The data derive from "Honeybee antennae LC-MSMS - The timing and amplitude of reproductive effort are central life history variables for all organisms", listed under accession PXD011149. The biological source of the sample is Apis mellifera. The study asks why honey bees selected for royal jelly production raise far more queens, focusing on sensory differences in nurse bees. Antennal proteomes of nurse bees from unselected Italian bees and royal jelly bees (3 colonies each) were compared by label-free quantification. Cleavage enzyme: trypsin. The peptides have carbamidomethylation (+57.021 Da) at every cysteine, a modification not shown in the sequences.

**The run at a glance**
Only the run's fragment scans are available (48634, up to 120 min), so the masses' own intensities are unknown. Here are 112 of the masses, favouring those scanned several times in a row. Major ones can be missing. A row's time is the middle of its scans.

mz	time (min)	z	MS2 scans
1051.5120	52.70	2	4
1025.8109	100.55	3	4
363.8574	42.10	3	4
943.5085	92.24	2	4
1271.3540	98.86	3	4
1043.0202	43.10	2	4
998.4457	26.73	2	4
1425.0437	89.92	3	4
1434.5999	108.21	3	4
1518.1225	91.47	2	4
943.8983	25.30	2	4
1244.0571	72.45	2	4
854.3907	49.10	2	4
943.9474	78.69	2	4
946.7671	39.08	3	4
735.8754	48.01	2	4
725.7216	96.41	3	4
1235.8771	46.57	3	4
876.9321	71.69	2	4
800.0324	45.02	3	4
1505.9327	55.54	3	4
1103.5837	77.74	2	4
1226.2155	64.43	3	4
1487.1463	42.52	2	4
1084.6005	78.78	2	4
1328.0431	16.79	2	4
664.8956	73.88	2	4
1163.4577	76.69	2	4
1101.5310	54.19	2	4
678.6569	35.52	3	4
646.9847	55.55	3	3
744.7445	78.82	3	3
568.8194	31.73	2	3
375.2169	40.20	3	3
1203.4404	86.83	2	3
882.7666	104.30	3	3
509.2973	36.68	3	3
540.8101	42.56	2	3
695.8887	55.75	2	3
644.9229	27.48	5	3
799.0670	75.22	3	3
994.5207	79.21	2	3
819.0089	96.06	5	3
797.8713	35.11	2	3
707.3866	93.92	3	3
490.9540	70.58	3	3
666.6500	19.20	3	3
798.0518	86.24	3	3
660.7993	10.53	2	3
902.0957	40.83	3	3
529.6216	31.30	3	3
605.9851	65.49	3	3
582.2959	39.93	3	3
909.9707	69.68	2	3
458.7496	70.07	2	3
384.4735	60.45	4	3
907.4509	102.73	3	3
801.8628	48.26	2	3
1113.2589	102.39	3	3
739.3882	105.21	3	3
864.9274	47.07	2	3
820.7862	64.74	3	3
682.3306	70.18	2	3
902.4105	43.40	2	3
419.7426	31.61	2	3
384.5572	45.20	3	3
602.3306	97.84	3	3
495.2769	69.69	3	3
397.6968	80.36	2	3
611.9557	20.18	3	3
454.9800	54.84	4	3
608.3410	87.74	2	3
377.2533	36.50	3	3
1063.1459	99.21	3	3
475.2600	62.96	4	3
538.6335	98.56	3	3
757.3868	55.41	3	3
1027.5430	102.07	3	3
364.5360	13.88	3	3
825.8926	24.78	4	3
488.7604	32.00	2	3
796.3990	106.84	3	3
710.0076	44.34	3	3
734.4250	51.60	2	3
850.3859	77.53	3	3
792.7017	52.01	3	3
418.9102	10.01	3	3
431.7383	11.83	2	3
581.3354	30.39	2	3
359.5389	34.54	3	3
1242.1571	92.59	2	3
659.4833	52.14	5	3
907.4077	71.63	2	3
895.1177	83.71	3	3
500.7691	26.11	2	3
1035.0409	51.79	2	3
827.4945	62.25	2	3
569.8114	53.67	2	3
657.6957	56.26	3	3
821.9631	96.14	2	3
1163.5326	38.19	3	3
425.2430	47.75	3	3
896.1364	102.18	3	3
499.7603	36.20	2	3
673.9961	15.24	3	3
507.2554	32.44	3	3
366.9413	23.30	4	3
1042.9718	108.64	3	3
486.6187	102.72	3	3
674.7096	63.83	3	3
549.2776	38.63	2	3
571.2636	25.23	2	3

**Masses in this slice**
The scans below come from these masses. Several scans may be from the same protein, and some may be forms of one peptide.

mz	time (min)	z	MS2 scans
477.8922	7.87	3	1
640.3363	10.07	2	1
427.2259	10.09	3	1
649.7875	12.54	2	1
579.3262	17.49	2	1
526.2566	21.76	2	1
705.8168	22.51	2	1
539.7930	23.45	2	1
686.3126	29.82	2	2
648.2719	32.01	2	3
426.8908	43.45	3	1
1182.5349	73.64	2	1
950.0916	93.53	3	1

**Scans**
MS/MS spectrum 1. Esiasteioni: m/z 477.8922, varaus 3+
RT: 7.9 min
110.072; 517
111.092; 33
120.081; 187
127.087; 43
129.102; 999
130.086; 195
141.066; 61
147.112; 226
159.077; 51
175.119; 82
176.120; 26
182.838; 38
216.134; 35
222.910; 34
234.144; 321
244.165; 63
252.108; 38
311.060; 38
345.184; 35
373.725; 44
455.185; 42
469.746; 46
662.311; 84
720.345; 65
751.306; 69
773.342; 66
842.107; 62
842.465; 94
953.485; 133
Annotated peaks: y_1-H2O+ = 129.102; immonium H = 110.072; y_2+ = 234.144; y_1+ = 147.112; y_1-NH3+ = 130.086; immonium F = 120.081; y_6+ = 662.311; y_7-NH3+ = 773.342; internal GGH = 252.108; y_2-H2O+ = 216.134
First choice: KFDGGHQNQGESK
Confidence: high
Lower-ranked matches: -
Protein: Heterogeneous nuclear ribonucleoprotein Q isoform X1 (LOC408775, A0A7M7L8S5)

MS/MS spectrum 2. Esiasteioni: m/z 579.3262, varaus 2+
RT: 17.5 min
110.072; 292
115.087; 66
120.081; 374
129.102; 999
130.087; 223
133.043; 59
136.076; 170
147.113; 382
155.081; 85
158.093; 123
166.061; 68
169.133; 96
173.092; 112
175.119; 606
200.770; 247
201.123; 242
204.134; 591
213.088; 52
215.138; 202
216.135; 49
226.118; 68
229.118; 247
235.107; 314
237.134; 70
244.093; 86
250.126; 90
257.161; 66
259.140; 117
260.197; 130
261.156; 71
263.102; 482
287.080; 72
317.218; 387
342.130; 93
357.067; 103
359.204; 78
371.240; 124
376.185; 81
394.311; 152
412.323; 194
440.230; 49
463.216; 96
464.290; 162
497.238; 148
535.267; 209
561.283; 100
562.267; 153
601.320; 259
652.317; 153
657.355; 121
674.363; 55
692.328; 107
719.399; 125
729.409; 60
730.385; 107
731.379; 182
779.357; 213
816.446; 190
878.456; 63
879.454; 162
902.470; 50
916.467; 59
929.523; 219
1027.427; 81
Annotated peaks: y_1-H2O+ = 129.102; y_1+ = 147.113; y_5+ = 601.320; b_2+ = 229.118; a_2+ = 201.123; y_1-NH3+ = 130.087; y_8+ = 929.523; y_7+ = 816.446; y_2+ = 260.197; y_6+ = 729.409
First choice: VELSKPDELK
Confidence: very high
Lower-ranked matches: -
Protein: Glycine cleavage system H protein (LOC113219111, A0A7M7MR14)

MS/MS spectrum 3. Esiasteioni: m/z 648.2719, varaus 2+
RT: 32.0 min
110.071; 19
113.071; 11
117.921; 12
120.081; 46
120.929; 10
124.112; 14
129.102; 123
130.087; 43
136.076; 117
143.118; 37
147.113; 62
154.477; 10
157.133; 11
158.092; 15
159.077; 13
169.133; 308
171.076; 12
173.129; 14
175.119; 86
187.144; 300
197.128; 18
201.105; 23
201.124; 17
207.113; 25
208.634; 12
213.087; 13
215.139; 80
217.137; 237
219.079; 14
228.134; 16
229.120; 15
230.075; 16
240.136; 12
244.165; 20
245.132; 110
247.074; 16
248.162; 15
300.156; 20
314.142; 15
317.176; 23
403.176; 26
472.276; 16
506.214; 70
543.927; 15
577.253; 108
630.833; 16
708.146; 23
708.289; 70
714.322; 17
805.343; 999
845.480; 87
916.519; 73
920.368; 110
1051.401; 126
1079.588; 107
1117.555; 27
Annotated peaks: y_7+ = 805.343; a_2+ = 217.137; y_9+ = 1051.401; b_2+ = 245.132; y_8+ = 920.368; y_5+ = 577.253; y_1+ = 175.119; y_6+ = 708.289; y_4+ = 506.214; y_7++ = 403.176; internal MD = 247.074; y_1-NH3+ = 158.092; internal MD-CO = 219.079; internal DP = 213.087
First choice: LMMDPMAGCNR
Confidence: very high
Lower-ranked matches: -
Protein: Heterogeneous nuclear ribonucleoprotein Q isoform X1 (LOC408775, A0A7M7L8S5)

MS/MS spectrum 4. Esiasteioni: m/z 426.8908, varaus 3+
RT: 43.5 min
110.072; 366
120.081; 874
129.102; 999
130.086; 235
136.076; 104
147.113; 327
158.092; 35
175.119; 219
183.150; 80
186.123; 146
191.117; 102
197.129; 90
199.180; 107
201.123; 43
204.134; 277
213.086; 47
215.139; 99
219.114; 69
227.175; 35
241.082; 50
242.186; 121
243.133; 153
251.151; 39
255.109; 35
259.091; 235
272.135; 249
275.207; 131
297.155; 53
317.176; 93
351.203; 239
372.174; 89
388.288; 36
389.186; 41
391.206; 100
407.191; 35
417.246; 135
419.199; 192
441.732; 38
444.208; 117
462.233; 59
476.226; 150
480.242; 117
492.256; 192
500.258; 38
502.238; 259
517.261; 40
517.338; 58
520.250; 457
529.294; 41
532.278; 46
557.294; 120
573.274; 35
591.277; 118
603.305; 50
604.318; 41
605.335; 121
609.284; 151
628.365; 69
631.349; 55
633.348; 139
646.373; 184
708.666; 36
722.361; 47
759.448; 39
Annotated peaks: y_1-H2O+ = 129.102; immonium F = 120.081; y_1+ = 147.113; y_2+ = 204.134; y_3+ = 351.203; y_1-NH3+ = 130.086; y_5+ = 609.284; b_2+ = 186.123; b_5+ = 557.294; y_5-H2O+ = 591.277; b_4+ = 444.208; y_4+ = 480.242; b_7-H2O++ = 391.206; internal EEI = 372.174; y_4-H2O+ = 462.233; b_3-H2O+ = 297.155; y_6+ = 722.361; a_5+ = 529.294
First choice: GKEEILEEFGK
Confidence: very high
Lower-ranked matches: -
Protein: Heterogeneous nuclear ribonucleoprotein Q isoform X1 (LOC408775, A0A7M7L8S5)

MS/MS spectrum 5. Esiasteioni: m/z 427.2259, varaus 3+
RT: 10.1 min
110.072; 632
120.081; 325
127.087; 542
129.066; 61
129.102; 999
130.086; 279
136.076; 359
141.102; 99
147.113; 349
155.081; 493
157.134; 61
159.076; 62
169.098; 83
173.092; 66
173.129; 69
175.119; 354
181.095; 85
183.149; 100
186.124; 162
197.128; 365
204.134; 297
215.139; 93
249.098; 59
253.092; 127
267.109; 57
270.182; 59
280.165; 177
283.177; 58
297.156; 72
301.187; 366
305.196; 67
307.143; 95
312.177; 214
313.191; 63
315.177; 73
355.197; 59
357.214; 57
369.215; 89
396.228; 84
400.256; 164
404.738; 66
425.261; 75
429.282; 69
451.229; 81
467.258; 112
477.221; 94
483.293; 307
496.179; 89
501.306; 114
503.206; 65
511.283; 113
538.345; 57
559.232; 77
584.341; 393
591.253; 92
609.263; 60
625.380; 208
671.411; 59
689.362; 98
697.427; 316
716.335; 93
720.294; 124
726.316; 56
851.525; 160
Annotated peaks: y_1-H2O+ = 129.102; immonium H = 110.072; y_3+ = 301.187; y_1+ = 147.113; y_2+ = 204.134; y_1-NH3+ = 130.086; y_2-H2O+ = 186.124; b_6-H2O+ = 720.294; a_2+ = 215.139; b_5-H2O+ = 591.253; internal DNHE = 496.179; y_7-NH3++ = 396.228; y_4+ = 429.282; y_7++ = 404.738; b_5+ = 609.263; y_6+ = 671.411; y_3-H2O+ = 283.177
First choice: ELDNHEIKPGK
Confidence: very high
Lower-ranked matches: -
Protein: Heterogeneous nuclear ribonucleoprotein Q isoform X1 (LOC408775, A0A7M7L8S5)

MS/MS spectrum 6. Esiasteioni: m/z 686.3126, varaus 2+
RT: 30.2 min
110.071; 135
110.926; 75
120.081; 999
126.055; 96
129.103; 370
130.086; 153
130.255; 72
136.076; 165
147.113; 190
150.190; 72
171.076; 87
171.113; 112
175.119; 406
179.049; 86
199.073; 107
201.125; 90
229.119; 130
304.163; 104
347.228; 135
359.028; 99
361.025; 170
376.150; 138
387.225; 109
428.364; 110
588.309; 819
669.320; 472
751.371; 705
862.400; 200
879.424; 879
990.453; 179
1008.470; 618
Annotated peaks: immonium F = 120.081; y_7+ = 879.424; y_5+ = 588.309; y_6+ = 751.371; y_8+ = 1008.470; y_1+ = 175.119; y_7-NH3+ = 862.400; y_8-H2O+ = 990.453; immonium Y = 136.076; b_2-H2O+ = 199.073; y_2+ = 304.163
First choice: ESFEQYGNIER
Confidence: very high
Lower-ranked matches: -
Protein: Heterogeneous nuclear ribonucleoprotein Q isoform X1 (LOC408775, A0A7M7L8S5)

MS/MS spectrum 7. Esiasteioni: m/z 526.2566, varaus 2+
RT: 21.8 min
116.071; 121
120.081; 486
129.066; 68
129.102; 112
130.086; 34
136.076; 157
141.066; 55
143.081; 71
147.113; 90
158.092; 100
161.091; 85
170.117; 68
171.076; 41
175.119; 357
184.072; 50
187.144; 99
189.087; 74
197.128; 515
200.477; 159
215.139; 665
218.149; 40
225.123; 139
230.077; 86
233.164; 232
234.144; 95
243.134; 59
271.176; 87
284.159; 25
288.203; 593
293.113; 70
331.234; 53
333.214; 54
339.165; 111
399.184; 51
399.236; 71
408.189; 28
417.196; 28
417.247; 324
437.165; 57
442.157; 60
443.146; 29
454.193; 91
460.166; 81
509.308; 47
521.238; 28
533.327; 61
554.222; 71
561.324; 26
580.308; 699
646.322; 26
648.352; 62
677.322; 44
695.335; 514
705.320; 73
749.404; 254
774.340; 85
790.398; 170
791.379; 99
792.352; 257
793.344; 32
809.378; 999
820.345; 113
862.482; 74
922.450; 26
Annotated peaks: y_6+ = 809.378; y_4+ = 580.308; a_2+ = 215.139; y_2+ = 288.203; y_5+ = 695.335; y_1+ = 175.119; y_3+ = 417.247; y_6-NH3+ = 792.352; immonium Y = 136.076; b_2-H2O+ = 225.123; b_3-H2O+ = 339.165; y_1-NH3+ = 158.092; b_4-H2O+ = 454.193; y_2-NH3+ = 271.176; internal ND = 230.077; y_3-H2O+ = 399.236; internal YE = 293.113; b_2+ = 243.134; y_5-H2O+ = 677.322
First choice: ELNDYEIR
Confidence: very high
Lower-ranked matches: -
Protein: a variant or close relative of Heterogeneous nuclear ribonucleoprotein Q isoform X1 (LOC408775, A0A7M7L8S5)
Another precursor seems to contribute: STLTDSLVSK [z=2] - y_1+ = 147.113; b_2+ = 189.087; y_2+ = 234.144; y_3+ = 333.214; y_5+ = 533.327; y_6+ = 648.352; y_7+ = 749.404; y_8+ = 862.482

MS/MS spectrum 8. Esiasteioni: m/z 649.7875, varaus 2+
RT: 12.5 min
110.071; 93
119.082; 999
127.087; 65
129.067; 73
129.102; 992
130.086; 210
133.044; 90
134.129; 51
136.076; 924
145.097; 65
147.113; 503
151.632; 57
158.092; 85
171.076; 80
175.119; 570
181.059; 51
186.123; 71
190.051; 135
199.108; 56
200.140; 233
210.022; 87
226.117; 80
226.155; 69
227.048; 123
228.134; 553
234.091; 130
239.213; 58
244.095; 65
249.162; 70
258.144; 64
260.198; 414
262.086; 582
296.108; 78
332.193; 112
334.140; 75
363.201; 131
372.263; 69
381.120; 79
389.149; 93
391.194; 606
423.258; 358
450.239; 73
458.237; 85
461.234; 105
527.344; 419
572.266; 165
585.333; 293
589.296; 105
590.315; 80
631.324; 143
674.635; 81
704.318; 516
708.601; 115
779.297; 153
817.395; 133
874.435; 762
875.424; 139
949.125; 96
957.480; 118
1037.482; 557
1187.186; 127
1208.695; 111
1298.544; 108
Annotated peaks: y_1-H2O+ = 129.102; immonium Y = 136.076; y_8+ = 874.435; b_2+ = 262.086; y_9+ = 1037.482; y_6+ = 704.318; y_1+ = 147.113; y_2-H2O+ = 200.140; y_1-NH3+ = 130.086; y_5-NH3+ = 572.266; y_7+ = 817.395; a_2+ = 234.091; y_3+ = 332.193; y_5+ = 589.296; y_4+ = 461.234; immonium C(cam) = 133.044; internal CYG = 381.120
First choice: TCYGIDQENAK
Confidence: very high
Lower-ranked matches: -
Protein: Temperature induced paralysis locus E-like protein 3 (LOC100577273, A0A8U1C1C9)

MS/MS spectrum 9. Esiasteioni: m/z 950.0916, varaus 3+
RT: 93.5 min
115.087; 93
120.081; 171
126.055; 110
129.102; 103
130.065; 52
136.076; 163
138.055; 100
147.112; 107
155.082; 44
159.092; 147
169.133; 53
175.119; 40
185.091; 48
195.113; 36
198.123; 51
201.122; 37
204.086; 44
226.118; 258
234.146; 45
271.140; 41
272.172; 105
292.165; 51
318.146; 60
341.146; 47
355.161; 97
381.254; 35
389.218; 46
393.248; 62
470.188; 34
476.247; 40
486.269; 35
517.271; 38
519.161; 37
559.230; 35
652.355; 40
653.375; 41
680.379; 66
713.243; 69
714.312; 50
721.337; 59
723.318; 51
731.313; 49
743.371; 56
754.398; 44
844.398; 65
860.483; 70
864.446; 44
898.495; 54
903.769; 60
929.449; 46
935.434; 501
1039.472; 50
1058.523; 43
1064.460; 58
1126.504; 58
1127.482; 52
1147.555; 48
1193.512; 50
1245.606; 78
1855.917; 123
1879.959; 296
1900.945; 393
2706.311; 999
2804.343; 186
Annotated peaks: immonium W = 159.092; y_1+ = 147.112; y_1-H2O+ = 129.102; b_7+ = 844.398; y_9+ = 1064.460; y_10+ = 1193.512; b_6+ = 731.313; y_2+ = 234.146
First choice: VWGCDIIVDWADPQEEPDEQTMSK
Confidence: low
Lower-ranked matches: -
Protein: Heterogeneous nuclear ribonucleoprotein Q isoform X1 (LOC408775, A0A7M7L8S5), if the peptide is right

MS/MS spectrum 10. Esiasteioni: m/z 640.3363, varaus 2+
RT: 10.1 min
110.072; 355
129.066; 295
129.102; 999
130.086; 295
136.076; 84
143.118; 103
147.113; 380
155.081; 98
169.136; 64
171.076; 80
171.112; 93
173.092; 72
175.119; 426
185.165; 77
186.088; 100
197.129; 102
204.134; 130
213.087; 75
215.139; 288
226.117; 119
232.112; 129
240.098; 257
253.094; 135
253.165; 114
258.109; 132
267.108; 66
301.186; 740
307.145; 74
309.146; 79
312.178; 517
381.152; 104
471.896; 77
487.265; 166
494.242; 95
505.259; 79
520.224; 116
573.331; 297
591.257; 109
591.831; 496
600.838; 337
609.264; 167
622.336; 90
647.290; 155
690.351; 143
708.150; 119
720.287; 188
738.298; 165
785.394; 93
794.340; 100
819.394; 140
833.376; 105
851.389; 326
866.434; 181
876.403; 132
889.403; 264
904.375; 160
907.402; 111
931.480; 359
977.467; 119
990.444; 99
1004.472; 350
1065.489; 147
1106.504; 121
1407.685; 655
Same neutral mass as scan 5, at another charge and at about the same time. Recurring here: that scan's b_5+, y_1+, y_2+ and y_3+.
Annotated peaks: y_1-H2O+ = 129.102; y_3+ = 301.186; y_1+ = 147.113; immonium H = 110.072; b_7+ = 851.389; y_1-NH3+ = 130.086; a_2+ = 215.139; b_6-H2O+ = 720.287; b_5+ = 609.264; b_6+ = 738.298; y_2+ = 204.134; b_5-H2O+ = 591.257; b_7-H2O+ = 833.376; internal NHE = 381.152
First choice: ELDNHEIKPGK
Confidence: very high
Lower-ranked matches: -
Protein: Heterogeneous nuclear ribonucleoprotein Q isoform X1 (LOC408775, A0A7M7L8S5)

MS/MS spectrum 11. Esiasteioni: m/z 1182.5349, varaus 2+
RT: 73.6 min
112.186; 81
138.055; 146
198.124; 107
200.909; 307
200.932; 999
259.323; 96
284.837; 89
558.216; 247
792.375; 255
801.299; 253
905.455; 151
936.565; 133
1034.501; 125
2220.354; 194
Annotated peaks: y_7+ = 792.375; b_7+ = 801.299; b_5+ = 558.216; y_8+ = 905.455; y_9+ = 1034.501
First choice: [Acetyl]-SNDQANELSETVELSSNDIEK
Confidence: high
Lower-ranked matches: -
Protein: Alpha-endosulfine (LOC113218850, A0A7M7L3R4)

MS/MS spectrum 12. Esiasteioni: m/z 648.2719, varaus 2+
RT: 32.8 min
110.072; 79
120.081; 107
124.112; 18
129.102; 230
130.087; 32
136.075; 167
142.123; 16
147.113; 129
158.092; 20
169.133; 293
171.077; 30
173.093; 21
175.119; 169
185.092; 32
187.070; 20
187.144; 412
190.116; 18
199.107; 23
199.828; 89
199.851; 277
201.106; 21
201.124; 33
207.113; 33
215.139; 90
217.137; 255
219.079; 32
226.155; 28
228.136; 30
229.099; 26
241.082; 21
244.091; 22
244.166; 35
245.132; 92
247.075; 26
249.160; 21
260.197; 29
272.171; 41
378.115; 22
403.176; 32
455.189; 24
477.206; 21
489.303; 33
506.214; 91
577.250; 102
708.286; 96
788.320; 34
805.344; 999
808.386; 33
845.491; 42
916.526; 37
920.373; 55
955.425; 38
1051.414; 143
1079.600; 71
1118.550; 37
Same precursor as scan 3. Shared peaks include that scan's y_1+, y_4+, y_5+, y_6+, y_7+, y_7++, y_8+ and y_9+.
Annotated peaks: y_7+ = 805.344; a_2+ = 217.137; y_1+ = 175.119; y_9+ = 1051.414; y_5+ = 577.250; y_6+ = 708.286; b_2+ = 245.132; y_4+ = 506.214; y_8+ = 920.373; y_7-NH3+ = 788.320; y_7++ = 403.176; internal MD-CO = 219.079; internal PM = 229.099; internal MD = 247.075; internal MMD = 378.115; internal PM-CO = 201.106; y_1-NH3+ = 158.092
First choice: LMMDPMAGCNR
Confidence: very high
Lower-ranked matches: -
Protein: Heterogeneous nuclear ribonucleoprotein Q isoform X1 (LOC408775, A0A7M7L8S5)

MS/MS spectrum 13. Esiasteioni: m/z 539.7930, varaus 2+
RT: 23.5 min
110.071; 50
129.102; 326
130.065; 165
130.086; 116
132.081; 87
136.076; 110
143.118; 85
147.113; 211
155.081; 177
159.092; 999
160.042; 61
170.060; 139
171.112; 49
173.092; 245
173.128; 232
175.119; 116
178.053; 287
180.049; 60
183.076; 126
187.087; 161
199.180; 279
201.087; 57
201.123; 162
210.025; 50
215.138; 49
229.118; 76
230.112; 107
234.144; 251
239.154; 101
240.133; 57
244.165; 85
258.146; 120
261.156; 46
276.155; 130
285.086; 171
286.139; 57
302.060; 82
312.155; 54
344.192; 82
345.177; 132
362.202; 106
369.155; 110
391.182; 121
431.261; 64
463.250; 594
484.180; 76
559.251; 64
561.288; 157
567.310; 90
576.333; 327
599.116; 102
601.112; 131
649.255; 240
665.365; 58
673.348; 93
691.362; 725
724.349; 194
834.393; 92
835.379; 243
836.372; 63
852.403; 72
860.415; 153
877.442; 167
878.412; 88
Annotated peaks: y_1-H2O+ = 129.102; a_2+ = 199.180; y_7-NH3+ = 835.379; y_1+ = 147.113; y_6+ = 724.349; y_5+ = 561.288; y_2+ = 276.155; y_3+ = 391.182; y_2-H2O+ = 258.146; y_1-NH3+ = 130.086; immonium Y = 136.076; y_7-H2O+ = 834.393; y_7+ = 852.403
First choice: LIQYGLDEK
Confidence: very high
Lower-ranked matches: -
Protein: Heterogeneous nuclear ribonucleoprotein Q isoform X1 (LOC408775, A0A7M7L8S5)

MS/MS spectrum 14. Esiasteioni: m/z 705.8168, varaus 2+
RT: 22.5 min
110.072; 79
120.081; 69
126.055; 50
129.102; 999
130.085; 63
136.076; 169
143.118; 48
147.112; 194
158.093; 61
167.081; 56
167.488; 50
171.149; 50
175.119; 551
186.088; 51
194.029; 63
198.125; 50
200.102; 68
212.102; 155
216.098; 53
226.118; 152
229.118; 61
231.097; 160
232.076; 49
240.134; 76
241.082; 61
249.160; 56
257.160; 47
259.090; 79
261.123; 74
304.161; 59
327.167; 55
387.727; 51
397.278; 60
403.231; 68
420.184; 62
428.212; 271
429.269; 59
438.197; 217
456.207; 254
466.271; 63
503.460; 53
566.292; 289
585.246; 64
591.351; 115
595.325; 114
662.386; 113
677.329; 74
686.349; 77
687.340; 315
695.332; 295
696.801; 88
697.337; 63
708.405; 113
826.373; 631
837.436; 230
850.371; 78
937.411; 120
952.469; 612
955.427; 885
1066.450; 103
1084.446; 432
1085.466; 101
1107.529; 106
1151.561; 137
Annotated peaks: y_7+ = 955.427; y_6+ = 826.373; y_1+ = 175.119; y_8+ = 1084.446; y_5+ = 695.332; y_4+ = 566.292; a_4+ = 428.212; b_4+ = 456.207; b_4-H2O+ = 438.197; immonium Y = 136.076; internal EE-CO = 231.097; y_7-H2O+ = 937.411; y_8-H2O+ = 1066.450; p-H2O++ = 696.801; internal EE = 259.090; y_5-H2O+ = 677.329; y_3+ = 403.231; b_5+ = 585.246; y_1-NH3+ = 158.093; internal VE = 229.118; internal EE-H2O = 241.082; y_2+ = 304.161; b_3+ = 327.167
First choice: [Gln->pyro-Glu]-QSKEEMEYVER
Confidence: very high
Lower-ranked matches: -
Protein: Heterogeneous nuclear ribonucleoprotein Q isoform X1 (LOC408775, A0A7M7L8S5)

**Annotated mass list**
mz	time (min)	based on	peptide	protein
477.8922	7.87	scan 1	KFDGGHQNQGESK	Heterogeneous nuclear ribonucleoprotein Q isoform X1 (A0A7M7L8S5)
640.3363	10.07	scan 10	ELDNHEIKPGK	Heterogeneous nuclear ribonucleoprotein Q isoform X1 (A0A7M7L8S5)
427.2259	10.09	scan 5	ELDNHEIKPGK	Heterogeneous nuclear ribonucleoprotein Q isoform X1 (A0A7M7L8S5)
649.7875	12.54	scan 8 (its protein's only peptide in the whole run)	TCYGIDQENAK	Temperature induced paralysis locus E-like protein 3 (A0A8U1C1C9) (rests on one peptide)
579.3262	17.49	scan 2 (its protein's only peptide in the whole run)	VELSKPDELK	Glycine cleavage system H protein (A0A7M7MR14) (rests on one peptide)
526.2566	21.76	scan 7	ELNDYEIR	a variant or close relative of Heterogeneous nuclear ribonucleoprotein Q isoform X1 (A0A7M7L8S5)
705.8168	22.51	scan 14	[Gln->pyro-Glu]-QSKEEMEYVER	Heterogeneous nuclear ribonucleoprotein Q isoform X1 (A0A7M7L8S5)
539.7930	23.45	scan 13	LIQYGLDEK	Heterogeneous nuclear ribonucleoprotein Q isoform X1 (A0A7M7L8S5)
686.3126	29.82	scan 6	ESFEQYGNIER	Heterogeneous nuclear ribonucleoprotein Q isoform X1 (A0A7M7L8S5)
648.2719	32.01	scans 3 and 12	LMMDPMAGCNR	Heterogeneous nuclear ribonucleoprotein Q isoform X1 (A0A7M7L8S5)
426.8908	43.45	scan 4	GKEEILEEFGK	Heterogeneous nuclear ribonucleoprotein Q isoform X1 (A0A7M7L8S5)
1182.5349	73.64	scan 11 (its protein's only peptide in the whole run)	[Acetyl]-SNDQANELSETVELSSNDIEK	Alpha-endosulfine (A0A7M7L3R4) (rests on one peptide)
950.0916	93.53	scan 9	VWGCDIIVDWADPQEEPDEQTMSK (uncertain)	Heterogeneous nuclear ribonucleoprotein Q isoform X1 (A0A7M7L8S5), if the peptide is right

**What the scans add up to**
- Scans 1, 3, 4, 5, 6, 7, 10, 12, 13 and 14: 8 peptides of Heterogeneous nuclear ribonucleoprotein Q isoform X1 (LOC408775, A0A7M7L8S5) or of its close relatives. Scan 9 may belong here too.